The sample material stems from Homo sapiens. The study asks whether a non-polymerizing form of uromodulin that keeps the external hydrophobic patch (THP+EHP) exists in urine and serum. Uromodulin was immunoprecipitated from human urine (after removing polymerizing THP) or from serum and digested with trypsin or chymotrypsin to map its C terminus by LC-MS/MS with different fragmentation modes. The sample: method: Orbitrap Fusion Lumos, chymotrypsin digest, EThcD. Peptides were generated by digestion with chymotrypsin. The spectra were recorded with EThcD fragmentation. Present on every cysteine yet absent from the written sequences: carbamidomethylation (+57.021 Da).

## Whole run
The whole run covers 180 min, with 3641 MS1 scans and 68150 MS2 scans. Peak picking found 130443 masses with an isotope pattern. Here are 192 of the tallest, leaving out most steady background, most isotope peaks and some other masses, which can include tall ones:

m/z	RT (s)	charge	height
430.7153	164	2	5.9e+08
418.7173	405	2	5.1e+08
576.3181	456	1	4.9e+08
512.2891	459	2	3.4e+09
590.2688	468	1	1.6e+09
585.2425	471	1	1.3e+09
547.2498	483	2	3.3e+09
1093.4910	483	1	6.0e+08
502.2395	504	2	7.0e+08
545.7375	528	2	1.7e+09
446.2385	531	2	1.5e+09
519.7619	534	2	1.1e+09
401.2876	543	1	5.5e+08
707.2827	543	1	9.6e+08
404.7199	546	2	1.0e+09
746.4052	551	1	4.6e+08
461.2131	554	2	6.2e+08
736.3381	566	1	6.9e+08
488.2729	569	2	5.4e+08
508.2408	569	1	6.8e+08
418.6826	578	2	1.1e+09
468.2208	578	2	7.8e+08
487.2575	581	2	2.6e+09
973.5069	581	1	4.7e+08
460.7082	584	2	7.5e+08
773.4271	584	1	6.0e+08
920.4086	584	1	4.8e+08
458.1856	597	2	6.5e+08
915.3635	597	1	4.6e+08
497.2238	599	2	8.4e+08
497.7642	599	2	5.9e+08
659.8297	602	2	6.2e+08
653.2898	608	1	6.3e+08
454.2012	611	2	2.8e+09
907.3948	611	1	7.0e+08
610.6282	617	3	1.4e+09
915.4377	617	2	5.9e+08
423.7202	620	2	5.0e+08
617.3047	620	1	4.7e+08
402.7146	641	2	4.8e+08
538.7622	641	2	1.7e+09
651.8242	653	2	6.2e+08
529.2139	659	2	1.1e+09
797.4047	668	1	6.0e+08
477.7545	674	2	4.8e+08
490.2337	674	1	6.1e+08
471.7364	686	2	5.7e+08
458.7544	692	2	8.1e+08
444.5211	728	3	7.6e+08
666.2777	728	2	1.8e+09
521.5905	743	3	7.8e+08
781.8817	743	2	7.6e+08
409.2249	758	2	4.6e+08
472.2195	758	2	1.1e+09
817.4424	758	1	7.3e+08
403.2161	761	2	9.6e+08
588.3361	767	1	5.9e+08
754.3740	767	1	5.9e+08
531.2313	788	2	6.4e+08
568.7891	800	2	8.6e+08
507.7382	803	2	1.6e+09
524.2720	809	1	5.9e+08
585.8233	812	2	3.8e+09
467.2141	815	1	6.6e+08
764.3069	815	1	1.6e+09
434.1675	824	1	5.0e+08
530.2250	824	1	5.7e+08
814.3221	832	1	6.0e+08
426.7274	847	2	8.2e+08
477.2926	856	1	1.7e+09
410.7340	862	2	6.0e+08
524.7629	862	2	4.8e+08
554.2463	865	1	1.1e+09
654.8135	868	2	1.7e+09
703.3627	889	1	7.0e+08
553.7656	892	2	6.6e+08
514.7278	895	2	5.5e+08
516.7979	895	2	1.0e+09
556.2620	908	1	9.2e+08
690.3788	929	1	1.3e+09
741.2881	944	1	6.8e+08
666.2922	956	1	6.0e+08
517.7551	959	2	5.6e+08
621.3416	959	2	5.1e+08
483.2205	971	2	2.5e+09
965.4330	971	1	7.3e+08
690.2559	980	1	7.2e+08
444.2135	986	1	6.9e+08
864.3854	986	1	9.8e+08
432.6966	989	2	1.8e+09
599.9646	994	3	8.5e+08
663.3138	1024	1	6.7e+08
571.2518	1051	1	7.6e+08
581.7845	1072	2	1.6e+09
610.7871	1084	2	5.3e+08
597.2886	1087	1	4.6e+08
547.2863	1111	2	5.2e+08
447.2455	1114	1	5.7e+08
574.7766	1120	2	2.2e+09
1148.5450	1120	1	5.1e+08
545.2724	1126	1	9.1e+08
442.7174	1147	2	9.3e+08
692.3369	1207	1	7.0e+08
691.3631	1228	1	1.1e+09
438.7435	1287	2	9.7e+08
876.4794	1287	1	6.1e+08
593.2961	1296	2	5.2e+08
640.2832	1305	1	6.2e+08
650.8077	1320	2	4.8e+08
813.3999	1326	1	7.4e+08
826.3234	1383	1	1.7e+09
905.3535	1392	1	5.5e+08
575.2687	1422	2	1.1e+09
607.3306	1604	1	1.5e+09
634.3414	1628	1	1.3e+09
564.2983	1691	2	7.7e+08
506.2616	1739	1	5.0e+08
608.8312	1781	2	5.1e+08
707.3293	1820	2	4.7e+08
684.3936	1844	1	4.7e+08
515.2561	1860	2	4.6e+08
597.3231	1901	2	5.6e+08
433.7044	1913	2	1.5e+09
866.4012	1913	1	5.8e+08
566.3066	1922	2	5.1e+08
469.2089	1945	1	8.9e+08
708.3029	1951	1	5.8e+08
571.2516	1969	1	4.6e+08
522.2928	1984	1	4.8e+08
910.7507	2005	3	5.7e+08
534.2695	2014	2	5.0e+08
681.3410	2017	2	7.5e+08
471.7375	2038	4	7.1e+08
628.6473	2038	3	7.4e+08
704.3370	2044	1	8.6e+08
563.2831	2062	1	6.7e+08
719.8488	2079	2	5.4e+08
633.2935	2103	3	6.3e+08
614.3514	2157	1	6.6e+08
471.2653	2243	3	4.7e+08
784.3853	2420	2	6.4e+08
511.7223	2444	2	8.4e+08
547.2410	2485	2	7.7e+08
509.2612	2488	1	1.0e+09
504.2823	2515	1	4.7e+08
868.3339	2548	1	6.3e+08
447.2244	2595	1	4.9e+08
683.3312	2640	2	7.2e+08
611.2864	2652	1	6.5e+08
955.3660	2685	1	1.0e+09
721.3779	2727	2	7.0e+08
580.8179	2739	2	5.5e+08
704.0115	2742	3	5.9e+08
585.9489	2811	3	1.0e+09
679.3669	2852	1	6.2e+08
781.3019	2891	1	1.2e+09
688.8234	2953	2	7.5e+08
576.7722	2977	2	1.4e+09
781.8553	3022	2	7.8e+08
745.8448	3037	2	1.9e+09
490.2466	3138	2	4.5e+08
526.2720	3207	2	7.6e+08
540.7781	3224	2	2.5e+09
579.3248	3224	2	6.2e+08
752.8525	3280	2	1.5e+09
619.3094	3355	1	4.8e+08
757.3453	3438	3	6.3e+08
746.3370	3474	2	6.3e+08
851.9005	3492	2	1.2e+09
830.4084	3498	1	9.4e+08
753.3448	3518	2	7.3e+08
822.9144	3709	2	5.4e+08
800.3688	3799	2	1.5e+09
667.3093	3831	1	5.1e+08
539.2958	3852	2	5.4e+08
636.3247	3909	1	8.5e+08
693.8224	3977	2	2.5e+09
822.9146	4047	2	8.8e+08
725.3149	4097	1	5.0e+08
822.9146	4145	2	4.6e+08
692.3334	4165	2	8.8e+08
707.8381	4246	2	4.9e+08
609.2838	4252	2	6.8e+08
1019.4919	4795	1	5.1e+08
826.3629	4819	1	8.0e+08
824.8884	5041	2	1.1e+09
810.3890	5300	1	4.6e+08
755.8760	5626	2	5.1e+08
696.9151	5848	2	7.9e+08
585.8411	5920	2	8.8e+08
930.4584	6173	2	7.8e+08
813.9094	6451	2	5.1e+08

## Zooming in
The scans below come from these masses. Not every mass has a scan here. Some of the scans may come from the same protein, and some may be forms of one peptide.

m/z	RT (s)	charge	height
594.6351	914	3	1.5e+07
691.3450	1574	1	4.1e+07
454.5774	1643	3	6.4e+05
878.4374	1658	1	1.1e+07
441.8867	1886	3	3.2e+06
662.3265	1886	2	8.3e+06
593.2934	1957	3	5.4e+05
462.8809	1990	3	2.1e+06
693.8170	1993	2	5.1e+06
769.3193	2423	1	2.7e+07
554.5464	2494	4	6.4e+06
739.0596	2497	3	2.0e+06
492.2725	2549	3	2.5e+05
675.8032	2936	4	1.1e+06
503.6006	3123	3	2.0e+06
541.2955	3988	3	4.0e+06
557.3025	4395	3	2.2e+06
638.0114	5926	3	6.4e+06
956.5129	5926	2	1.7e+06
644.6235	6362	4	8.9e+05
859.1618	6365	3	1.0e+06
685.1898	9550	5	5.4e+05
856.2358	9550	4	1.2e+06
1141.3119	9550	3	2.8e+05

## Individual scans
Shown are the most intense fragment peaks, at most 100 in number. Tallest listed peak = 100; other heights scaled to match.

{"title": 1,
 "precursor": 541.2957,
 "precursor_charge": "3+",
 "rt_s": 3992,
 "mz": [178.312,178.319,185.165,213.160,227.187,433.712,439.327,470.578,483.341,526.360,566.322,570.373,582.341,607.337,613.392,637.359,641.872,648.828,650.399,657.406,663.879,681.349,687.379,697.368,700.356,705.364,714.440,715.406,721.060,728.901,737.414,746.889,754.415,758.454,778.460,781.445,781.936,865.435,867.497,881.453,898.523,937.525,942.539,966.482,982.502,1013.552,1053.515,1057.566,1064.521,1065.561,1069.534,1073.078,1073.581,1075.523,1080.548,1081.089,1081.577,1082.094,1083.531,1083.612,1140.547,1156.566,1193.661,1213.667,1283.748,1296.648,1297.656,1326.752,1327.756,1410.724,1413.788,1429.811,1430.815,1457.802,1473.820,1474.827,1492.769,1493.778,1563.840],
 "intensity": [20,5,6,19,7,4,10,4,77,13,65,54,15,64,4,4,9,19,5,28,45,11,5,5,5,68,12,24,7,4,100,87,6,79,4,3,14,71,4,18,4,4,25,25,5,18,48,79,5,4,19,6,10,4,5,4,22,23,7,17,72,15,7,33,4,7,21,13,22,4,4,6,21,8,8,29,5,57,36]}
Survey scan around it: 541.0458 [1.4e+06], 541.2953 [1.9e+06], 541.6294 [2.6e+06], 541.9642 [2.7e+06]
Fragment ions:
| m/z | ion |
|---|---|
| 582.341 | y(4) |
| 697.368 | y(5) +D |
| 881.453 | y(7) +SP |
| 982.502 | y(8) +T |
| 1069.534 | y(9) +S |
| 1156.566 | y(10) +S |
| 705.364 | y(12) 2+ +PR |
| 470.578 | y(12) 3+ |
| 566.322 | z(4) |
| 681.349 | z(5) +D |
| 865.435 | z(7) +SP |
| 966.482 | z(8) +T |
| 1053.515 | z(9) +S |
| 1140.547 | z(10) +S |
| 1296.648 | z(11) +R |
| 648.828 | z(11) 2+ |
| 1492.769 | z(13) +VP |
| 746.889 | z(13) 2+ |
| 213.160 | b(2) +LV |
| 728.901 | b(13) 2+ |
| 483.341 | c(4) |
| 570.373 | c(5) +S |
| 657.406 | c(6) +S |
| 758.454 | c(7) +T |
| 942.539 | c(9) +SP |
| 1057.566 | c(10) +D |
| 1213.667 | c(11) +R |
| 607.337 | c(11) 2+ |
| 1326.752 | c(12) +I |
| 663.879 | c(12) 2+ |
| 1473.820 | c(13) +F |
| 737.414 | c(13) 2+ |
| 1297.656 | z(11)+H |
| 1493.778 | z(13)+H |
| 185.165 | a(2) |
| 1327.756 | c(12) 13C |
Possible identities: {"LVPRSSTSPDRIFF": 0.99}
Protein: Alpha-1B-glycoprotein (A1BG, P04217)

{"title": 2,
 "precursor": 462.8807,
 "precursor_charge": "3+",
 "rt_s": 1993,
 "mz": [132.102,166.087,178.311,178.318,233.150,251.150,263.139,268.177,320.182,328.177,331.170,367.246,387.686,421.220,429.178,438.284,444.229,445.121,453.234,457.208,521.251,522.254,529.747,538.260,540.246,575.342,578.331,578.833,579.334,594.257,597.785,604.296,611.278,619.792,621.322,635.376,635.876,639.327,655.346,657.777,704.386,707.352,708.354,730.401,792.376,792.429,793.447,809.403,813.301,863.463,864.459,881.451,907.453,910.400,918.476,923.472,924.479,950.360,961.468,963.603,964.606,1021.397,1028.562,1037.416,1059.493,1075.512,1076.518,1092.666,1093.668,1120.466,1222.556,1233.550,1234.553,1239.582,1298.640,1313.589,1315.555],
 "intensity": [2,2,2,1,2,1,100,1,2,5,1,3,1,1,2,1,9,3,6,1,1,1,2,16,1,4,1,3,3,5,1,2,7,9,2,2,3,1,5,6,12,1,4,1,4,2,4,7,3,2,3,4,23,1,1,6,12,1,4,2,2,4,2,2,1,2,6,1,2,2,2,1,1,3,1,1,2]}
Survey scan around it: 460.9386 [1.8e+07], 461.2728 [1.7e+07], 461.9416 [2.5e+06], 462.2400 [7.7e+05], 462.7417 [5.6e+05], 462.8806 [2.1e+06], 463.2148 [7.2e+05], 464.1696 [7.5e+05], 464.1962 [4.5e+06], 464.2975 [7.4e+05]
Fragment ions:
| m/z | ion |
|---|---|
| 166.087 | y(1) +F |
| 540.246 | y(4) +PNY |
| 1037.416 | y(8) |
| 813.301 | z(6) |
| 950.360 | z(7) +H |
| 1021.397 | z(8) +A |
| 1120.466 | z(9) +V |
| 1233.550 | z(10) +L |
| 251.150 | b(2) +HL |
| 529.747 | b(9) 2+ |
| 611.278 | b(10) 2+ +Y |
| 268.177 | c(2) +HL |
| 367.246 | c(3) +V |
| 438.284 | c(4) +A |
| 575.342 | c(5) +H |
| 704.386 | c(6) +E |
| 961.468 | c(8) +CP |
| 1075.512 | c(9) +N |
| 538.260 | c(9) 2+ |
| 619.792 | c(10) 2+ +Y |
| 1234.553 | z(10)+H |
| 457.208 | precursor-NH3 3+ |
Possible identities: {"HLVAHECPNYF": 0.99}
Protein: Aflatoxin B1 aldehyde reductase member 2 (AKR7A2, O43488)

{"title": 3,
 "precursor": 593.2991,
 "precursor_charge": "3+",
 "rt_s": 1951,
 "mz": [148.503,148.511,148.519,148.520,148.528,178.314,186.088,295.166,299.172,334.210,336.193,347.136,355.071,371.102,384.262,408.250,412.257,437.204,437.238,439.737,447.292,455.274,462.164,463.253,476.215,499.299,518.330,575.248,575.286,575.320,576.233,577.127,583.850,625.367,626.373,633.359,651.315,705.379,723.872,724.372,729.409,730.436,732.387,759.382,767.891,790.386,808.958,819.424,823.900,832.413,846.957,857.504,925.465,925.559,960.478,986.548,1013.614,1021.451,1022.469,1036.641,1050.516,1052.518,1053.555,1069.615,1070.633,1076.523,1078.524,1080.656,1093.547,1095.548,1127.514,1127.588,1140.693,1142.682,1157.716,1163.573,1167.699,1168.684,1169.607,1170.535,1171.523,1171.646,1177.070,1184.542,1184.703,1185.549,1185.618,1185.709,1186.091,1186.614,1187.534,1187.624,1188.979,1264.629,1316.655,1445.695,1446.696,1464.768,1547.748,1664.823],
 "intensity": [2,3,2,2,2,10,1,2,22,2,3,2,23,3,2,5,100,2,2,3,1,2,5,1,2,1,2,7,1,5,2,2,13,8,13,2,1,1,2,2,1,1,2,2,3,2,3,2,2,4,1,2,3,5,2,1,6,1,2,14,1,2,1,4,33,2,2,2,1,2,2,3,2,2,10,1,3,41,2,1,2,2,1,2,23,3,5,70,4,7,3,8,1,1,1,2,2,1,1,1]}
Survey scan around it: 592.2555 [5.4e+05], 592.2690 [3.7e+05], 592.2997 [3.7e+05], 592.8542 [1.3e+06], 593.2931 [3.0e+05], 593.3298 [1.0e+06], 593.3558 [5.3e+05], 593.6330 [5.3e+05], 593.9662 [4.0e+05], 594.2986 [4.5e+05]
Fragment ions:
| m/z | ion |
|---|---|
| 960.478 | z(9) |
| 1445.695 | z(13) |
| 759.382 | b(14) 2+ |
| 823.900 | b(15) 2+ +E |
| 334.210 | c(3) +SKT |
| 463.253 | c(4) +E |
| 705.379 | c(6) +EL |
| 819.424 | c(7) +N |
| 724.372 | c(13) 2+ |
| 767.891 | c(14) 2+ +S |
| 832.413 | c(15) 2+ +E |
| 1185.618 | y(11)-H2O |
| 1446.696 | z(13)+H |
| 1547.748 | z(14)+H |
| 299.172 | b(3)-H2O |
Possible identities: {"SKTEELNKEVASNSEL": 0.90}
Protein: Keratin, type I cytoskeletal 16 (KRT16, P08779) (or a close relative), a common contaminant

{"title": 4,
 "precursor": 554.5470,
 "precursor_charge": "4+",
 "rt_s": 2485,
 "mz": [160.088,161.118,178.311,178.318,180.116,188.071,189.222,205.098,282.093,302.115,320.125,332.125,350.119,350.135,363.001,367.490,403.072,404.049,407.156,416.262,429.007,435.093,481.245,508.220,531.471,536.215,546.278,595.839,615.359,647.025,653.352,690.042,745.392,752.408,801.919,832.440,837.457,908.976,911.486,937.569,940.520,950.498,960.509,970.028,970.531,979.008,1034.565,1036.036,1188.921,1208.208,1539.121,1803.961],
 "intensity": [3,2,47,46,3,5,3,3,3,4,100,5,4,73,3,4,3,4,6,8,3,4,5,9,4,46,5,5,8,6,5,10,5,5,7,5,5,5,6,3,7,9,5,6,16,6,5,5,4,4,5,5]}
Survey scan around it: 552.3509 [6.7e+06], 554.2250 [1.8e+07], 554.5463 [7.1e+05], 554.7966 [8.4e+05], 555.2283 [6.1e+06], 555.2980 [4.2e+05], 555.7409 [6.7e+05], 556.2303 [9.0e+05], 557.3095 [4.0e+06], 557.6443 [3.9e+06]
Fragment ions:
| m/z | ion |
|---|---|
| 908.976 | y(16) 2+ |
| 911.486 | z(8) |
| 950.498 | z(17) 2+ |
| 979.008 | z(18) 2+ +G |
| 1036.036 | z(19) 2+ +N |
| 416.262 | c(4) |
| 615.359 | c(6) +AQ |
| 940.520 | c(9) +EPV |
| 595.839 | c(11) 2+ +HL |
| 653.352 | c(12) 2+ +D |
| 745.392 | c(14) 2+ +SP |
| 837.457 | c(16) 2+ +AI |
| 970.028 | c(18) 2+ +KH |
| 647.025 | c(18) 3+ |
Possible identities: {"KNGVAQEPVHLDSPAIKHQF": 0.99}
Protein: Alpha-1B-glycoprotein (A1BG, P04217)

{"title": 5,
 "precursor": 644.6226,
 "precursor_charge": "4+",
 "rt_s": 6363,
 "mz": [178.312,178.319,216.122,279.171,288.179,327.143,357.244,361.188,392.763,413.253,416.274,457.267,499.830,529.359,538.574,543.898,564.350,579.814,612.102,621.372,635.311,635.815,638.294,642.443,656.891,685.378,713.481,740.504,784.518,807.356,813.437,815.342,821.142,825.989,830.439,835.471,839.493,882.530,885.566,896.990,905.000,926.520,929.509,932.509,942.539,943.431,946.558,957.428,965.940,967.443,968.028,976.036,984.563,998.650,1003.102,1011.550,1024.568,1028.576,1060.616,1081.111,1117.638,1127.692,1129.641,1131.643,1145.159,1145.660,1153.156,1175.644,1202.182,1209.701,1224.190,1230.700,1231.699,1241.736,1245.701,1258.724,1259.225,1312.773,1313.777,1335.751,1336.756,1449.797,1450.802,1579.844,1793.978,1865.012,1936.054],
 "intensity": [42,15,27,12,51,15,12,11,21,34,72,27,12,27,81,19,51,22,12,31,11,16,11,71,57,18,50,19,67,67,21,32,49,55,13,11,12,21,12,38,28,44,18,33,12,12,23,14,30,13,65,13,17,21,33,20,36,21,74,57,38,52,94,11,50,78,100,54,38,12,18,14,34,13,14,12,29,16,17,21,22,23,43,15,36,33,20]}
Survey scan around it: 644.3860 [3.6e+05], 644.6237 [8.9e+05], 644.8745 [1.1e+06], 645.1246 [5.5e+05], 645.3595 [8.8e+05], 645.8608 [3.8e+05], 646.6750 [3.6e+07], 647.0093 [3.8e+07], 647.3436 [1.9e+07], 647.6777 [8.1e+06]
Fragment ions:
| m/z | ion |
|---|---|
| 942.539 | y(8) |
| 905.000 | y(16) 2+ |
| 976.036 | y(18) 2+ +AA |
| 457.267 | z(4) |
| 685.378 | z(6) +ID |
| 813.437 | z(7) +Q |
| 926.520 | z(8) +L |
| 1335.751 | z(12) |
| 1449.797 | z(13) +N |
| 896.990 | z(16) 2+ +TIE |
| 932.509 | z(17) 2+ +A |
| 968.028 | z(18) 2+ +A |
| 1024.568 | z(19) 2+ +I |
| 1081.111 | z(20) 2+ +I |
| 1145.159 | z(21) 2+ +K |
| 1202.182 | z(22) 2+ +N |
| 288.179 | c(2) +RN |
| 416.274 | c(3) +K |
| 529.359 | c(4) +I |
| 642.443 | c(5) +I |
| 713.481 | c(6) +A |
| 357.244 | c(6) 2+ |
| 784.518 | c(7) +A |
| 392.763 | c(7) 2+ |
| 885.566 | c(8) +T |
| 998.650 | c(9) +I |
| 499.830 | c(9) 2+ |
| 1127.692 | c(10) +E |
| 564.350 | c(10) 2+ |
| 1241.736 | c(11) +N |
| 621.372 | c(11) 2+ |
| 1312.773 | c(12) +A |
| 656.891 | c(12) 2+ |
| 825.989 | c(15) 2+ +QPI |
| 882.530 | c(16) 2+ +L |
| 946.558 | c(17) 2+ +Q |
| 1003.102 | c(18) 2+ +I |
| 1060.616 | c(19) 2+ +D |
| 1117.638 | c(20) 2+ +N |
| 821.142 | c(22) 3+ +AR |
| 1336.756 | z(12)+H |
| 1450.802 | z(13)+H |
| 1579.844 | z(14)+H |
| 1793.978 | z(16)+H |
| 1865.012 | z(17)+H |
| 1936.054 | z(18)+H |
| 1145.660 | z(21) 2+ 13C |
| 1313.777 | c(12) 13C |
Possible identities: {"RNKIIAATIENAQPILQIDNARL": 0.99}
Protein: Keratin, type I cytoskeletal 16 (KRT16, P08779) (or a close relative), a common contaminant

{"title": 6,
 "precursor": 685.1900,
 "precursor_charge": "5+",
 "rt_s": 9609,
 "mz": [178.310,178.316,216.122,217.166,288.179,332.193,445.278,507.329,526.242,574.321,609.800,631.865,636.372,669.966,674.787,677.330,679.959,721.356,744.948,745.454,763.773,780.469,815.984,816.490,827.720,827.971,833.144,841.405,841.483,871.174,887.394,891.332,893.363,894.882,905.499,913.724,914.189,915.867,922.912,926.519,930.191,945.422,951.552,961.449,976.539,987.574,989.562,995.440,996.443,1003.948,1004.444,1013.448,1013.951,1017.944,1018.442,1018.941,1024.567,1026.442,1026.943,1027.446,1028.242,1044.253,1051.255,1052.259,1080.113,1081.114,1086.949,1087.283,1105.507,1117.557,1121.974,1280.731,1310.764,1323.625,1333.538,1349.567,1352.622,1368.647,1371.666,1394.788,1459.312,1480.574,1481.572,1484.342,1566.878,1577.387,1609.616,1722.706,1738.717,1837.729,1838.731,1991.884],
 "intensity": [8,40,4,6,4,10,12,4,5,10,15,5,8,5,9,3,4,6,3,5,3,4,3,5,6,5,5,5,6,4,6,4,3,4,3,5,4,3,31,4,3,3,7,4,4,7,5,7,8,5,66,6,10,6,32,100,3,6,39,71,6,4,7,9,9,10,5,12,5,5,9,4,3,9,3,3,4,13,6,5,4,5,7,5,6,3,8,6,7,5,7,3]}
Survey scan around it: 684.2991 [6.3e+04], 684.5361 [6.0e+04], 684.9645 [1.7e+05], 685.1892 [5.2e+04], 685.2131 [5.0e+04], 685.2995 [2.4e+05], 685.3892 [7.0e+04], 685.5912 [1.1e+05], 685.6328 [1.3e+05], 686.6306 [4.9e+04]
Compared with scan 5, the neutral mass is about 846.45 Da heavier. Recurring here: that scan's z(8), z(19) 2+ and z(20) 2+. Moved by the same mass, divided by the ion's charge: scan 5's c(6) 2+ to 780.469 (c(13) 2+ here), c(7) 2+ to 815.984 (c(14) 2+ here), c(10) 2+ to 987.574 (c(17) 2+ here), c(12) 2+ to 1080.113 (c(19) 2+ here).
Fragment ions:
| m/z | ion |
|---|---|
| 1280.731 | y(11) |
| 926.519 | z(8) |
| 1024.567 | z(19) 2+ |
| 1081.114 | z(20) 2+ +I |
| 763.773 | z(21) 3+ +K |
| 1044.253 | z(28) 3+ |
| 1086.949 | z(29) 3+ +K |
| 507.329 | c(4) |
| 636.372 | c(5) +E |
| 631.865 | c(10) 2+ |
| 744.948 | c(12) 2+ +II |
| 780.469 | c(13) 2+ +A |
| 815.984 | c(14) 2+ +A |
| 987.574 | c(17) 2+ +TIE |
| 1080.113 | c(19) 2+ +NA |
| 833.144 | c(22) 3+ +QPI |
| 989.562 | c(26) 3+ |
| 1051.255 | c(28) 3+ +NA |
| 745.454 | c(12) 2+ 13C |
| 816.490 | c(14) 2+ 13C |
| 1087.283 | z(29) 3+ 13C |
Possible identities: {"FKTIEDLRNKIIAATIENAQPILQIDNARL": 0.90}
Protein: Keratin, type I cytoskeletal 16 (KRT16, P08779) (or a close relative), a common contaminant

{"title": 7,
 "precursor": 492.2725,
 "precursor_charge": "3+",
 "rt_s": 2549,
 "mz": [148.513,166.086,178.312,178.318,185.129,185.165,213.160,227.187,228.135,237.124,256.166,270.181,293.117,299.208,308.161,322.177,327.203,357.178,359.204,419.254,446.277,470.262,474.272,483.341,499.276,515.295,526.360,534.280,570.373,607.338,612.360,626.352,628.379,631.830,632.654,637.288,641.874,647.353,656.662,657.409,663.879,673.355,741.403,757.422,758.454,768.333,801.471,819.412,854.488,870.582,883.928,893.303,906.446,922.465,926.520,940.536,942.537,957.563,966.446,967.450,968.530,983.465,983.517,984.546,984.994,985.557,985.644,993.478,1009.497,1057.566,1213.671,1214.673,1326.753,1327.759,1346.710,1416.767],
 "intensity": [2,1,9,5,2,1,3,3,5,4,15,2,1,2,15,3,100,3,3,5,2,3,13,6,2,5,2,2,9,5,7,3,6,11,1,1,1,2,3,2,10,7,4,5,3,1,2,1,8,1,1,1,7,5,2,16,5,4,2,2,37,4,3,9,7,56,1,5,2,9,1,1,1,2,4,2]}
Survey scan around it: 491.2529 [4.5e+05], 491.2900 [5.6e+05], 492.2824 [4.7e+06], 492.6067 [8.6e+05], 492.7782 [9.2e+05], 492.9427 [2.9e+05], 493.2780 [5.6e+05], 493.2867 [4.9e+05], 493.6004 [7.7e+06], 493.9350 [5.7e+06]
Relative to scan 1, the neutral mass is about 147.07 Da lighter. Shared peaks include scan 1's c(6), c(7), c(9), c(10), c(11), c(11) 2+, c(12) and c(12) 2+. Moved by the same mass, divided by the ion's charge: that scan's y(9) to 922.465 (y(8) here), y(10) to 1009.497 (y(9) here), y(12) 2+ to 631.830 (y(11) 2+ here), z(4) to 419.254 (z(3) here), z(5) to 534.280 (z(4) here).
Fragment ions:
| m/z | ion |
|---|---|
| 166.086 | y(1) +F |
| 647.353 | y(5) |
| 922.465 | y(8) +STS |
| 1009.497 | y(9) +S |
| 631.830 | y(11) 2+ +PR |
| 419.254 | z(3) +RIF |
| 534.280 | z(4) +D |
| 819.412 | z(7) +TSP |
| 906.446 | z(8) +S |
| 993.478 | z(9) +S |
| 673.355 | z(12) 2+ +VPR |
| 213.160 | b(2) +LV |
| 483.341 | c(4) |
| 570.373 | c(5) +S |
| 657.409 | c(6) +S |
| 758.454 | c(7) +T |
| 942.537 | c(9) +SP |
| 1057.566 | c(10) +D |
| 1213.671 | c(11) +R |
| 607.338 | c(11) 2+ |
| 1326.753 | c(12) +I |
| 663.879 | c(12) 2+ |
| 1346.710 | z(12)+H |
| 185.165 | a(2) |
| 1214.673 | c(11) 13C |
Possible identities: {"LVPRSSTSPDRIF": 0.99}
Protein: Alpha-1B-glycoprotein (A1BG, P04217)

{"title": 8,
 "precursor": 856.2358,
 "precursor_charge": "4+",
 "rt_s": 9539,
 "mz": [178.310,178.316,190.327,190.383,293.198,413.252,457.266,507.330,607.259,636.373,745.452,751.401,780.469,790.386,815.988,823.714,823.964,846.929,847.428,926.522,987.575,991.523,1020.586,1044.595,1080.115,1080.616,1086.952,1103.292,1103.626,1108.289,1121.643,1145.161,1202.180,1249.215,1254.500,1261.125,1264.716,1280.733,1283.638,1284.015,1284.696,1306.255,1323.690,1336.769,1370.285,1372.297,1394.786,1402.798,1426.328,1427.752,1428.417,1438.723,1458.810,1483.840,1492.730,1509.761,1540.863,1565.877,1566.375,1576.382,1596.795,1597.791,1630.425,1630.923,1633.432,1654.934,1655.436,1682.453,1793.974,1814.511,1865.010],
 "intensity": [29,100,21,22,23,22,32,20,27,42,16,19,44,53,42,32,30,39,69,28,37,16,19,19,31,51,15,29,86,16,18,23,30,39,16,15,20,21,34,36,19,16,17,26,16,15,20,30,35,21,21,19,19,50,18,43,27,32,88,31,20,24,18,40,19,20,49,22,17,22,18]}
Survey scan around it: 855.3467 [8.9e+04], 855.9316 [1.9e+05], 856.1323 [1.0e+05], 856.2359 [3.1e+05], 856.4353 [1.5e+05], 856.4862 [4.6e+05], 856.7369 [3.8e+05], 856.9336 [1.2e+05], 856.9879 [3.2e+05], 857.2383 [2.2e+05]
Same neutral mass as scan 6, in a different charge state. Shared peaks include that scan's c(5), c(13) 2+, c(14) 2+, c(17) 2+, c(19) 2+, y(11), z(8) and z(29) 3+.
Fragment ions:
| m/z | ion |
|---|---|
| 1280.733 | y(11) |
| 457.266 | z(4) |
| 926.522 | z(8) |
| 1264.716 | z(11) +QPI |
| 1145.161 | z(21) 2+ |
| 1202.180 | z(22) 2+ +N |
| 1336.769 | z(24) 2+ +LR |
| 1458.810 | z(26) 2+ +ED |
| 1565.877 | z(28) 2+ +TI |
| 1086.952 | z(29) 3+ +K |
| 293.198 | c(2) +FK |
| 507.330 | c(4) +TI |
| 636.373 | c(5) +E |
| 751.401 | c(6) +D |
| 1020.586 | c(8) +LR |
| 780.469 | c(13) 2+ |
| 815.988 | c(14) 2+ +A |
| 987.575 | c(17) 2+ +TIE |
| 1044.595 | c(18) 2+ +N |
| 1080.115 | c(19) 2+ +A |
| 1249.215 | c(22) 2+ +QPI |
| 1426.328 | c(25) 2+ +LQI |
| 1483.840 | c(26) 2+ +D |
| 1540.863 | c(27) 2+ +N |
| 1576.382 | c(28) 2+ +A |
| 1103.292 | c(29) 3+ +R |
| 1080.616 | y(20)-NH3 2+ |
| 1793.974 | z(16)+H |
| 1865.010 | z(17)+H |
| 1103.626 | c(29) 3+ 13C |
| 1566.375 | z(28) 2+ 13C |
Possible identities: {"FKTIEDLRNKIIAATIENAQPILQIDNARL": 0.99}
Protein: Keratin, type I cytoskeletal 16 (KRT16, P08779) (or a close relative), a common contaminant

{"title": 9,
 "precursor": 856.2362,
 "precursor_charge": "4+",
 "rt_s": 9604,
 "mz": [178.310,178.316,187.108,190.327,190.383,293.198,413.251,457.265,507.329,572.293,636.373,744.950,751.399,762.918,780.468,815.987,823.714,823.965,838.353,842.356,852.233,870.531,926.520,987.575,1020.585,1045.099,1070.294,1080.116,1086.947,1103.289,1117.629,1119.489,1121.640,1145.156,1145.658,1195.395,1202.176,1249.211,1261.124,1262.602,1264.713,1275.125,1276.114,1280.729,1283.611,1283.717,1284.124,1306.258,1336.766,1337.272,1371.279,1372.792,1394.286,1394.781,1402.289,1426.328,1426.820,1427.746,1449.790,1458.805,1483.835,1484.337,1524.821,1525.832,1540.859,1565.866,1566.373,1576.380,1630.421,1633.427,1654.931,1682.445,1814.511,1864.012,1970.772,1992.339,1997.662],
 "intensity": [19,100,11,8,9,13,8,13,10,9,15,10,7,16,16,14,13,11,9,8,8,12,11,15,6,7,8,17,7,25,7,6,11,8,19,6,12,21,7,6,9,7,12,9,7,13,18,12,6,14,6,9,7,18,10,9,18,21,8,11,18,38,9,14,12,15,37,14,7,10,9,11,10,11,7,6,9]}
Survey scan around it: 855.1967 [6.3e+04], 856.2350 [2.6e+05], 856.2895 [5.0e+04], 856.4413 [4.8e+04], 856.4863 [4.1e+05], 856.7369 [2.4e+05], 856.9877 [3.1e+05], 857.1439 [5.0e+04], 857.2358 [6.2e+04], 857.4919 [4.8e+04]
Same precursor as scan 8. The peaks in common include that scan's z(8), z(11), z(21) 2+, z(22) 2+, z(24) 2+, z(26) 2+, z(28) 2+ and z(29) 3+.
Fragment ions:
| m/z | ion |
|---|---|
| 1280.729 | y(11) |
| 1402.289 | y(25) 2+ |
| 457.265 | z(4) |
| 572.293 | z(5) +D |
| 926.520 | z(8) +LQI |
| 1264.713 | z(11) +QPI |
| 1449.790 | z(13) +NA |
| 1864.012 | z(17) |
| 1145.156 | z(21) 2+ |
| 1202.176 | z(22) 2+ +N |
| 1336.766 | z(24) 2+ +LR |
| 1394.286 | z(25) 2+ +D |
| 1458.805 | z(26) 2+ +E |
| 1565.866 | z(28) 2+ +TI |
| 1086.947 | z(29) 3+ +K |
| 293.198 | c(2) +FK |
| 507.329 | c(4) +TI |
| 636.373 | c(5) +E |
| 751.399 | c(6) +D |
| 1020.585 | c(8) +LR |
| 744.950 | c(12) 2+ |
| 780.468 | c(13) 2+ +A |
| 815.987 | c(14) 2+ +A |
| 987.575 | c(17) 2+ +TIE |
| 1080.116 | c(19) 2+ +NA |
| 1249.211 | c(22) 2+ +QPI |
| 1426.328 | c(25) 2+ +LQI |
| 1483.835 | c(26) 2+ +D |
| 1540.859 | c(27) 2+ +N |
| 1576.380 | c(28) 2+ +A |
| 1103.289 | c(29) 3+ +R |
| 1145.658 | z(21) 2+ 13C |
| 1337.272 | z(24) 2+ 13C |
| 1394.781 | z(25) 2+ 13C |
| 1426.820 | c(25) 2+ 13C |
| 1484.337 | c(26) 2+ 13C |
| 1566.373 | z(28) 2+ 13C |
Possible identities: {"FKTIEDLRNKIIAATIENAQPILQIDNARL": 0.99}
Protein: Keratin, type I cytoskeletal 16 (KRT16, P08779) (or a close relative), a common contaminant

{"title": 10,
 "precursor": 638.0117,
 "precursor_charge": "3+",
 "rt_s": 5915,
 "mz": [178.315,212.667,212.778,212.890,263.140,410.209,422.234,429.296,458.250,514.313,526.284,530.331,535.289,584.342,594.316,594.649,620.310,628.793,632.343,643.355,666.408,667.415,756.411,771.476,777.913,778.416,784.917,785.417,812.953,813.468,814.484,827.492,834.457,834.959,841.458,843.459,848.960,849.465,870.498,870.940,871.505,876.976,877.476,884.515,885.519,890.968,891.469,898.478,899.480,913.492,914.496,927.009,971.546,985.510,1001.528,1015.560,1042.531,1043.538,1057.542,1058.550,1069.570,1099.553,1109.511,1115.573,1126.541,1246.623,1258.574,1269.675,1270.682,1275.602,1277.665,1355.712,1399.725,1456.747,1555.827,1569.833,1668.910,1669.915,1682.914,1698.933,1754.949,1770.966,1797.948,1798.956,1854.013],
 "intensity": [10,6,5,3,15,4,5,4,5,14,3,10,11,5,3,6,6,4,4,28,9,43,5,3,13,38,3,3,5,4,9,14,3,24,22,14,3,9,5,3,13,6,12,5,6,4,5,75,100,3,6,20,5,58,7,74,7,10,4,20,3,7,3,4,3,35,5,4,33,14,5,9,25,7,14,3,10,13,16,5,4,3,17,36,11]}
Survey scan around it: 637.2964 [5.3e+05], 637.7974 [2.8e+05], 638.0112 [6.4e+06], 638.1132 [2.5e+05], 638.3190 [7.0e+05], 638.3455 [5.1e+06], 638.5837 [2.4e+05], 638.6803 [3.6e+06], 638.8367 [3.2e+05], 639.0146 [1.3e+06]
Fragment ions:
| m/z | ion |
|---|---|
| 530.331 | y(4) |
| 843.459 | y(7) +PSE |
| 422.234 | y(7) 2+ |
| 914.496 | y(8) +A |
| 1001.528 | y(9) +S |
| 1058.550 | y(10) +G |
| 1115.573 | y(11) +G |
| 1456.747 | y(14) +PPF |
| 849.465 | y(16) 2+ +LK |
| 514.313 | z(4) |
| 643.355 | z(5) +E |
| 898.478 | z(8) +APS |
| 985.510 | z(9) +S |
| 1042.531 | z(10) +G |
| 1099.553 | z(11) +G |
| 1246.623 | z(12) +F |
| 784.917 | z(15) 2+ +KPP |
| 841.458 | z(16) 2+ +L |
| 1069.570 | b(11) |
| 535.289 | b(11) 2+ |
| 890.968 | b(17) 2+ |
| 667.415 | c(6) |
| 814.484 | c(7) +F |
| 871.505 | c(8) +G |
| 1015.560 | c(10) +GS |
| 1270.682 | c(13) +APS |
| 1399.725 | c(14) +E |
| 1555.827 | c(15) +R |
| 778.416 | c(15) 2+ |
| 1668.910 | c(16) +L |
| 834.959 | c(16) 2+ |
| 1797.948 | c(17) +E |
| 899.480 | c(17) 2+ |
| 1043.538 | z(10)+H |
| 1569.833 | z(15)+H |
| 1682.914 | z(16)+H |
| 526.284 | b(11)-H2O 2+ |
| 666.408 | c(6)-H |
| 870.498 | c(8)-H |
| 1269.675 | c(13)-H |
| 785.417 | z(15) 2+ 13C |
| 891.469 | b(17) 2+ 13C |
| 1669.915 | c(16) 13C |
| 1798.956 | c(17) 13C |
Possible identities: {"VDLKPPFGGSAPSERLEL": 0.99}
Protein: Alpha-1B-glycoprotein (A1BG, P04217)

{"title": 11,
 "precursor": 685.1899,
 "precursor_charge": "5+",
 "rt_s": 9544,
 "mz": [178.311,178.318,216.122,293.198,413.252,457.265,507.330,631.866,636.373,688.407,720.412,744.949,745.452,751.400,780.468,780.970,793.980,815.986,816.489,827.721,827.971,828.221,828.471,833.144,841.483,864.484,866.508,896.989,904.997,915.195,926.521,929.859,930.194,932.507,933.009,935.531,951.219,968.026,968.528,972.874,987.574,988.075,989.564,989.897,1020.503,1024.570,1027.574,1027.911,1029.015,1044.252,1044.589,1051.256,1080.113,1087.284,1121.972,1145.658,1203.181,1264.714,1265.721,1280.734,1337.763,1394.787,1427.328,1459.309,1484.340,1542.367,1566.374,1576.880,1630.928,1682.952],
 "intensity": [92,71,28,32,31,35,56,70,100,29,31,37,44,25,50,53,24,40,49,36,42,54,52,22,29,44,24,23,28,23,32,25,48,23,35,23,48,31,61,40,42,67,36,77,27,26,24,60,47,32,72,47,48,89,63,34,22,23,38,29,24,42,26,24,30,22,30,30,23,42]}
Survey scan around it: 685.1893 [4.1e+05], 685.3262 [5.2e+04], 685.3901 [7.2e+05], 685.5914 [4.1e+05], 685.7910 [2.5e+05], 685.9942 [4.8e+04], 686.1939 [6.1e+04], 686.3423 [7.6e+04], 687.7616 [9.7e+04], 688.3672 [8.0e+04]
Same precursor as scan 6. Recurring here: that scan's c(19) 2+, c(22) 3+, c(26) 3+, c(28) 3+, y(11), z(8), z(19) 2+ and z(28) 3+.
Fragment ions:
| m/z | ion |
|---|---|
| 1280.734 | y(11) |
| 904.997 | y(16) 2+ |
| 457.265 | z(4) |
| 926.521 | z(8) |
| 1264.714 | z(11) +QPI |
| 896.989 | z(16) 2+ |
| 932.507 | z(17) 2+ +A |
| 968.026 | z(18) 2+ +A |
| 1024.570 | z(19) 2+ +I |
| 929.859 | z(25) 3+ |
| 972.874 | z(26) 3+ +E |
| 1044.252 | z(28) 3+ +TI |
| 293.198 | c(2) +FK |
| 507.330 | c(4) +TI |
| 636.373 | c(5) +E |
| 751.400 | c(6) +D |
| 864.484 | c(7) +L |
| 631.866 | c(10) 2+ +RNK |
| 688.407 | c(11) 2+ +I |
| 744.949 | c(12) 2+ +I |
| 780.468 | c(13) 2+ +A |
| 815.986 | c(14) 2+ +A |
| 866.508 | c(15) 2+ +T |
| 987.574 | c(17) 2+ +IE |
| 1044.589 | c(18) 2+ +N |
| 1080.113 | c(19) 2+ +A |
| 720.412 | c(19) 3+ |
| 833.144 | c(22) 3+ +QPI |
| 951.219 | c(25) 3+ +LQI |
| 989.564 | c(26) 3+ +D |
| 1027.574 | c(27) 3+ +N |
| 1051.256 | c(28) 3+ +A |
| 1265.721 | z(11)+H |
| 745.452 | c(12) 2+ 13C |
| 780.970 | c(13) 2+ 13C |
| 816.489 | c(14) 2+ 13C |
| 930.194 | z(25) 3+ 13C |
| 933.009 | z(17) 2+ 13C |
| 968.528 | z(18) 2+ 13C |
| 988.075 | c(17) 2+ 13C |
| 989.897 | c(26) 3+ 13C |
| 1027.911 | c(27) 3+ 13C |
Possible identities: {"FKTIEDLRNKIIAATIENAQPILQIDNARL": 0.99}
Protein: Keratin, type I cytoskeletal 16 (KRT16, P08779) (or a close relative), a common contaminant

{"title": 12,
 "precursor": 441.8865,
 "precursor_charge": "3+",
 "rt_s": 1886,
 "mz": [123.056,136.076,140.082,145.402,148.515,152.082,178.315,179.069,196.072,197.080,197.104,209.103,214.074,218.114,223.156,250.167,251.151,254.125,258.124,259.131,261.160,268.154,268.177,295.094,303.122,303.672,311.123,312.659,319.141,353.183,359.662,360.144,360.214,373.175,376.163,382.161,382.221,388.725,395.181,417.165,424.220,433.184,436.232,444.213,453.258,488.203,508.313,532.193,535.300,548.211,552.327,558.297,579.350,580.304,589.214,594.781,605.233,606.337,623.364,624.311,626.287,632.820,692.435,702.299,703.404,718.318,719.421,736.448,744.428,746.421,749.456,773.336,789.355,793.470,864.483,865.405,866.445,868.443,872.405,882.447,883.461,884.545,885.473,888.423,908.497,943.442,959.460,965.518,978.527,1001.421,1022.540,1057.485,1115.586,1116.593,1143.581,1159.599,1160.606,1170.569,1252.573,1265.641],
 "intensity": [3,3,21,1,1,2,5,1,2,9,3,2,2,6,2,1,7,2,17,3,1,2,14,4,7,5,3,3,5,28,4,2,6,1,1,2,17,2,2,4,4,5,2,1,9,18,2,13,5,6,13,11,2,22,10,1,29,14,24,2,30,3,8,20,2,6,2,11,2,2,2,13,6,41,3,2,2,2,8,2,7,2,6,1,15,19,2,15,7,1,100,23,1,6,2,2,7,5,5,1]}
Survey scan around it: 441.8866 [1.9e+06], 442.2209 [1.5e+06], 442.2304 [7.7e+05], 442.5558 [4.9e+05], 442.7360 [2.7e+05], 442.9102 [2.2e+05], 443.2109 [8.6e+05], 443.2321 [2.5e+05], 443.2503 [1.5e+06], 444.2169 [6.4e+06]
Fragment ions:
| m/z | ion |
|---|---|
| 319.141 | y(2) +HY |
| 376.163 | y(3) +G |
| 433.184 | y(4) +G |
| 548.211 | y(5) +D |
| 605.233 | y(6) +G |
| 718.318 | y(7) +L |
| 359.662 | y(7) 2+ |
| 789.355 | y(8) +A |
| 395.181 | y(8) 2+ |
| 888.423 | y(9) +V |
| 959.460 | y(10) +A |
| 303.122 | z(2) +HY |
| 360.144 | z(3) +G |
| 417.165 | z(4) +G |
| 532.193 | z(5) +D |
| 589.214 | z(6) +G |
| 702.299 | z(7) +L |
| 773.336 | z(8) +A |
| 872.405 | z(9) +V |
| 943.442 | z(10) +A |
| 1057.485 | z(11) +N |
| 1170.569 | z(12) +L |
| 251.151 | b(2) +HL |
| 436.232 | b(4) +NA |
| 535.300 | b(5) +V |
| 268.154 | b(5) 2+ |
| 606.337 | b(6) +A |
| 303.672 | b(6) 2+ |
| 719.421 | b(7) +L |
| 360.214 | b(7) 2+ |
| 388.725 | b(8) 2+ +G |
| 268.177 | c(2) +HL |
| 382.221 | c(3) +N |
| 453.258 | c(4) +A |
| 552.327 | c(5) +V |
| 623.364 | c(6) +A |
| 736.448 | c(7) +L |
| 793.470 | c(8) +G |
| 908.497 | c(9) +D |
| 965.518 | c(10) +G |
| 1022.540 | c(11) +G |
| 1159.599 | c(12) +H |
| 580.304 | c(12) 2+ |
| 223.156 | a(2) |
| 136.076 | Y immonium |
Possible identities: {"HLNAVALGDGGHY": 0.99}
Protein: Alpha-1B-glycoprotein (A1BG, P04217)

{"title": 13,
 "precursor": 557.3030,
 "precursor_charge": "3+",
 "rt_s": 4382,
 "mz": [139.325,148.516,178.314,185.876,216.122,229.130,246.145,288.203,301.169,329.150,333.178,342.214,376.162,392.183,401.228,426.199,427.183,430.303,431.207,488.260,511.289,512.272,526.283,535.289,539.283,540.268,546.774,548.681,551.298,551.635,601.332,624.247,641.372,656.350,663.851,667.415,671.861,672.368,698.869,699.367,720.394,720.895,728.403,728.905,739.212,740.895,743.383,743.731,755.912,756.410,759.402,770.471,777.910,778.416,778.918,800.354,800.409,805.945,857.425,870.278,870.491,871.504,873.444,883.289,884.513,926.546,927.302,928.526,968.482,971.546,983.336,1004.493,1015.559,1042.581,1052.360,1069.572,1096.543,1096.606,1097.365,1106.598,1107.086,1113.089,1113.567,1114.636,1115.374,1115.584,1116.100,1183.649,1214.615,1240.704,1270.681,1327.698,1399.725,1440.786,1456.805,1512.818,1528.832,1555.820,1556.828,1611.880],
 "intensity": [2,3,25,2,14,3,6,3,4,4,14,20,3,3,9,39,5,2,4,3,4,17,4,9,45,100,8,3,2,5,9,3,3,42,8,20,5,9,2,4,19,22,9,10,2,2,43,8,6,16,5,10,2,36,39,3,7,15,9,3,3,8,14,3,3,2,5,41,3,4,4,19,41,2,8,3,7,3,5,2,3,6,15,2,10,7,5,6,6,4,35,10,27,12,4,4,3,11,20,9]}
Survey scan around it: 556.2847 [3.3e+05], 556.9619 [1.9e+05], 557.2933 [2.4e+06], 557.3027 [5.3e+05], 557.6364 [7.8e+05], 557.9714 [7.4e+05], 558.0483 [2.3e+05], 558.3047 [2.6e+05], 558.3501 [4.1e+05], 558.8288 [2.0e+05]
Compared with scan 10, this peptide measures about 242.13 Da lighter. Recurring here: that scan's b(11) 2+, c(6), c(8), c(10), c(13), c(14), c(15) and c(15) 2+. Shifted by that mass, divided by the ion's charge: scan 10's y(4) to 288.203 (y(2) here), y(7) to 601.332 (y(5) here), y(7) 2+ to 301.169 (y(5) 2+ here), y(8) to 672.368 (y(6) here), y(9) to 759.402 (y(7) here).
Fragment ions:
| m/z | ion |
|---|---|
| 288.203 | y(2) +RL |
| 601.332 | y(5) +PSE |
| 301.169 | y(5) 2+ |
| 672.368 | y(6) +A |
| 759.402 | y(7) +S |
| 873.444 | y(9) +GG |
| 1214.615 | y(12) +PPF |
| 671.861 | y(13) 2+ +K |
| 728.403 | y(14) 2+ +L |
| 401.228 | z(3) +ERL |
| 488.260 | z(4) +S |
| 656.350 | z(6) +AP |
| 743.383 | z(7) +S |
| 800.409 | z(8) +G |
| 857.425 | z(9) +G |
| 1004.493 | z(10) +F |
| 663.851 | z(13) 2+ +KPP |
| 720.394 | z(14) 2+ +L |
| 777.910 | z(15) 2+ +D |
| 1069.572 | b(11) |
| 535.289 | b(11) 2+ |
| 667.415 | c(6) |
| 871.504 | c(8) +FG |
| 928.526 | c(9) +G |
| 1015.559 | c(10) +S |
| 1183.649 | c(12) +AP |
| 1270.681 | c(13) +S |
| 1399.725 | c(14) +E |
| 1555.820 | c(15) +R |
| 778.416 | c(15) 2+ |
| 1327.698 | z(13)+H |
| 1440.786 | z(14)+H |
| 526.283 | b(11)-H2O 2+ |
| 551.298 | precursor-H2O 3+ |
| 551.635 | precursor-H2O 3+ 13C |
| 720.895 | z(14) 2+ 13C |
| 728.905 | y(14) 2+ 13C |
| 778.918 | c(15) 2+ 13C |
Possible identities: {"VDLKPPFGGSAPSERL": 0.99}
Protein: Alpha-1B-glycoprotein (A1BG, P04217)

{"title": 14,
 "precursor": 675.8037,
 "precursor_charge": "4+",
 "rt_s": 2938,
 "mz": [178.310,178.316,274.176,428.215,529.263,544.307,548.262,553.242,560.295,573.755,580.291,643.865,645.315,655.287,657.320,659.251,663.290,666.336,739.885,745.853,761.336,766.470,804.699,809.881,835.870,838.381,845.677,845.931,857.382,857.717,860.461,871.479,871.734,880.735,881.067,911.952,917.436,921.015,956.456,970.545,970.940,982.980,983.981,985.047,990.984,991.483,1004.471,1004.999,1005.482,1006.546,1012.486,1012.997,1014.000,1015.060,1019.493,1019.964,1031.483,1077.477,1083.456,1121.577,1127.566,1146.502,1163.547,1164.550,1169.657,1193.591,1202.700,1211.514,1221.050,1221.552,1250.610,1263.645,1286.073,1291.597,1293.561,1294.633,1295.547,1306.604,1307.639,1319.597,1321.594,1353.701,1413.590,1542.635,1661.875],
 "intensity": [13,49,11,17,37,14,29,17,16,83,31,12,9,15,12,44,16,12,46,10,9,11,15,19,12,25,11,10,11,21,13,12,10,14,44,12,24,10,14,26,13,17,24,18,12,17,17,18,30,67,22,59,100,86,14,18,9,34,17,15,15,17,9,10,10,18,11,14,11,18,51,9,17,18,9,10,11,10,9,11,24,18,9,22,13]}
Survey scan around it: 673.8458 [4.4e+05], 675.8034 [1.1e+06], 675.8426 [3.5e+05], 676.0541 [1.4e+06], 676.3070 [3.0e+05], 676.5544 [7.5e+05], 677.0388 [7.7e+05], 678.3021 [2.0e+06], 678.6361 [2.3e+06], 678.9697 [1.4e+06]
Fragment ions:
| m/z | ion |
|---|---|
| 1163.547 | y(18) 2+ |
| 761.336 | z(6) |
| 917.436 | z(7) +R |
| 1031.483 | z(8) +N |
| 580.291 | z(9) 2+ +K |
| 745.853 | z(12) 2+ +MAE |
| 809.881 | z(13) 2+ +Q |
| 1019.964 | z(16) 2+ +QYE |
| 1077.477 | z(17) 2+ +D |
| 1221.050 | z(19) 2+ +MR |
| 857.382 | z(20) 3+ +E |
| 548.262 | c(4) |
| 663.290 | c(5) +D |
| 1083.456 | c(8) +QYE |
| 1211.514 | c(9) +Q |
| 1413.590 | c(11) +MA |
| 1542.635 | c(12) +E |
| 835.870 | c(13) 2+ +K |
| 970.940 | c(15) 2+ +NR |
| 804.699 | c(19) 3+ |
| 838.381 | c(20) 3+ +T |
| 857.717 | z(20) 3+ 13C |
| 1221.552 | z(19) 2+ 13C |
Possible identities: {"NEMRDQYEQMAEKNRRDAETW": 0.99}
Protein: Keratin, type I cytoskeletal 16 (KRT16, P08779) (or a close relative), a common contaminant

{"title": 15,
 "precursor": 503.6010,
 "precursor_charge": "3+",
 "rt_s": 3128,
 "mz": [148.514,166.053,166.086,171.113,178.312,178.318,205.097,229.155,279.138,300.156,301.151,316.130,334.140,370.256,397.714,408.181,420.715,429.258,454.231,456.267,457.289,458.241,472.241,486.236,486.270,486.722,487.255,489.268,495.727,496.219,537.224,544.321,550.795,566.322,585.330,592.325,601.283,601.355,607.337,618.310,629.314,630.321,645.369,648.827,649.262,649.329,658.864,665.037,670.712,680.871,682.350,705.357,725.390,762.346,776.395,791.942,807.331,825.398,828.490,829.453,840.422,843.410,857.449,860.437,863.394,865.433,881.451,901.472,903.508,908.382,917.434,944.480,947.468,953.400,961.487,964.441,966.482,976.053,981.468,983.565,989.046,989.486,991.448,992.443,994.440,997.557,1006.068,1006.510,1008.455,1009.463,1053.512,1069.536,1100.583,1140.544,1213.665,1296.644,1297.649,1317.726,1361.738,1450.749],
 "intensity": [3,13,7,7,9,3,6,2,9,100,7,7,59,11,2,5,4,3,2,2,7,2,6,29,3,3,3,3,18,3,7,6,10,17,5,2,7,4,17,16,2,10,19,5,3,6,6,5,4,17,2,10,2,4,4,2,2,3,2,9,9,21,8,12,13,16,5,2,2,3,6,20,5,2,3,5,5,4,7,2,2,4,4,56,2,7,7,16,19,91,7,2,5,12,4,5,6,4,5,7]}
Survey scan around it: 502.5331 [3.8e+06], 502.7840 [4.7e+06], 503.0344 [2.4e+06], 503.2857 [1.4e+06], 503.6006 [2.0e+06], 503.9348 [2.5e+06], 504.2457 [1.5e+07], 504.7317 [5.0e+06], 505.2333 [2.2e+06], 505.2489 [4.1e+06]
Relative to scan 1, the neutral mass is about 113.08 Da lighter. Shared peaks include scan 1's y(12) 2+, z(4), z(7), z(8), z(9), z(10), z(11) and z(11) 2+. Shifted by that mass: that scan's c(4) to 370.256 (c(3) here), c(5) to 457.289 (c(4) here), c(6) to 544.321 (c(5) here), c(7) to 645.369 (c(6) here), c(9) to 829.453 (c(8) here).
Fragment ions:
| m/z | ion |
|---|---|
| 166.086 | y(1) +F |
| 397.714 | y(6) 2+ |
| 881.451 | y(7) +S |
| 1069.536 | y(9) +ST |
| 705.357 | y(12) 2+ +PRS |
| 566.322 | z(4) |
| 865.433 | z(7) +SPD |
| 966.482 | z(8) +T |
| 1053.512 | z(9) +S |
| 1140.544 | z(10) +S |
| 1296.644 | z(11) +R |
| 648.827 | z(11) 2+ |
| 370.256 | c(3) +VPR |
| 457.289 | c(4) +S |
| 544.321 | c(5) +S |
| 645.369 | c(6) +T |
| 829.453 | c(8) +SP |
| 944.480 | c(9) +D |
| 1100.583 | c(10) +R |
| 550.795 | c(10) 2+ |
| 1213.665 | c(11) +I |
| 607.337 | c(11) 2+ |
| 680.871 | c(12) 2+ +F |
| 1297.649 | z(11)+H |
| 649.329 | z(11) 2+ 13C |
Possible identities: {"VPRSSTSPDRIFF": 0.99}
Protein: Alpha-1B-glycoprotein (A1BG, P04217)

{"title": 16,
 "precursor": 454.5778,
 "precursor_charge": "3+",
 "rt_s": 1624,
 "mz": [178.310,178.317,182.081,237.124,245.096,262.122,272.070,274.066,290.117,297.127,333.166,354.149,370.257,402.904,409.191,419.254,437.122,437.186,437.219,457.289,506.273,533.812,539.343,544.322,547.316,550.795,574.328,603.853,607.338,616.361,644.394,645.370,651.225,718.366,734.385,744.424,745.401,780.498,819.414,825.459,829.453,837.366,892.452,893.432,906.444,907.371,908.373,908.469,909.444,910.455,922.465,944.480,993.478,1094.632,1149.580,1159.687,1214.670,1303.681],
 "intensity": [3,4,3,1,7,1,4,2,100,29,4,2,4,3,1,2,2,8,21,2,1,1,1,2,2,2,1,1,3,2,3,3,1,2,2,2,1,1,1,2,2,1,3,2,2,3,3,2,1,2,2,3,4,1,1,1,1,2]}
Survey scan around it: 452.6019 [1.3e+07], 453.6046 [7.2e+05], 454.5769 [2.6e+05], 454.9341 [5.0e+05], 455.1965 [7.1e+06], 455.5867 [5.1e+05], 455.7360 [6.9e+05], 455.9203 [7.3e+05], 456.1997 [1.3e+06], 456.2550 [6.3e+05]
Relative to scan 7, this peptide measures about 113.08 Da lighter. Recurring here: scan 7's y(8), z(3), z(7), z(8) and z(9). Moved by the same mass: scan 7's c(4) to 370.257 (c(3) here), c(5) to 457.289 (c(4) here), c(6) to 544.322 (c(5) here), c(7) to 645.370 (c(6) here), c(9) to 829.453 (c(8) here).
Fragment ions:
| m/z | ion |
|---|---|
| 734.385 | y(6) |
| 922.465 | y(8) +ST |
| 419.254 | z(3) +RIF |
| 718.366 | z(6) +SPD |
| 819.414 | z(7) +T |
| 906.444 | z(8) +S |
| 993.478 | z(9) +S |
| 1149.580 | z(10) +R |
| 370.257 | c(3) +VPR |
| 457.289 | c(4) +S |
| 544.322 | c(5) +S |
| 645.370 | c(6) +T |
| 829.453 | c(8) +SP |
| 944.480 | c(9) +D |
| 550.795 | c(10) 2+ +R |
| 607.338 | c(11) 2+ +I |
| 909.444 | b(9)-H2O |
Possible identities: {"VPRSSTSPDRIF": 0.90}
Protein: Alpha-1B-glycoprotein (A1BG, P04217)

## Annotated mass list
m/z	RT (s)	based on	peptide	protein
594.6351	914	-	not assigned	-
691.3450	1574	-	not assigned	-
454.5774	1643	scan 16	VPRSSTSPDRIF	A1BG
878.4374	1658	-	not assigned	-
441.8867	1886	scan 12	HLNAVALGDGGHY	A1BG
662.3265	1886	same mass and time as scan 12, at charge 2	HLNAVALGDGGHY	A1BG
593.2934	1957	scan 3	SKTEELNKEVASNSEL	KRT16 (or a close relative), a contaminant
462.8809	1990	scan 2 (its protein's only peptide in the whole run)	HLVAHECPNYF	AKR7A2 (rests on one peptide)
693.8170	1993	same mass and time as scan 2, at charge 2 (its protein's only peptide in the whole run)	HLVAHECPNYF	AKR7A2 (rests on one peptide)
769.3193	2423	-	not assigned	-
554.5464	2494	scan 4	KNGVAQEPVHLDSPAIKHQF	A1BG
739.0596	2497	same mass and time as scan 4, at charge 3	KNGVAQEPVHLDSPAIKHQF	A1BG
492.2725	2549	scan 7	LVPRSSTSPDRIF	A1BG
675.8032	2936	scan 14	NEMRDQYEQMAEKNRRDAETW	KRT16 (or a close relative), a contaminant
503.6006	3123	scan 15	VPRSSTSPDRIFF	A1BG
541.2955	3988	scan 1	LVPRSSTSPDRIFF	A1BG
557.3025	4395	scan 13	VDLKPPFGGSAPSERL	A1BG
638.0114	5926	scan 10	VDLKPPFGGSAPSERLEL	A1BG
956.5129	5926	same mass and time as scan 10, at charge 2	VDLKPPFGGSAPSERLEL	A1BG
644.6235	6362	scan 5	RNKIIAATIENAQPILQIDNARL	KRT16 (or a close relative), a contaminant
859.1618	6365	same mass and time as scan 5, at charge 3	RNKIIAATIENAQPILQIDNARL	KRT16 (or a close relative), a contaminant
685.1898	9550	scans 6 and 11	FKTIEDLRNKIIAATIENAQPILQIDNARL	KRT16 (or a close relative), a contaminant
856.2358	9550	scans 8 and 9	FKTIEDLRNKIIAATIENAQPILQIDNARL	KRT16 (or a close relative), a contaminant
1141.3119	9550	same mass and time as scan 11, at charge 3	FKTIEDLRNKIIAATIENAQPILQIDNARL	KRT16 (or a close relative), a contaminant

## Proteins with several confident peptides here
- Scans 1, 4, 7, 10, 12, 13, 15 and 16: 8 peptides of Alpha-1B-glycoprotein (A1BG, P04217). These scans cover residues 62-81, 251-277 and 377-394 of its 495 residues.
- Scans 3, 5, 6, 8, 9, 11 and 14: 4 peptides of Keratin, type I cytoskeletal 16 (KRT16, P08779), a common contaminant. These scans cover residues 168-197, 287-307 and 310-325 of its 473 residues.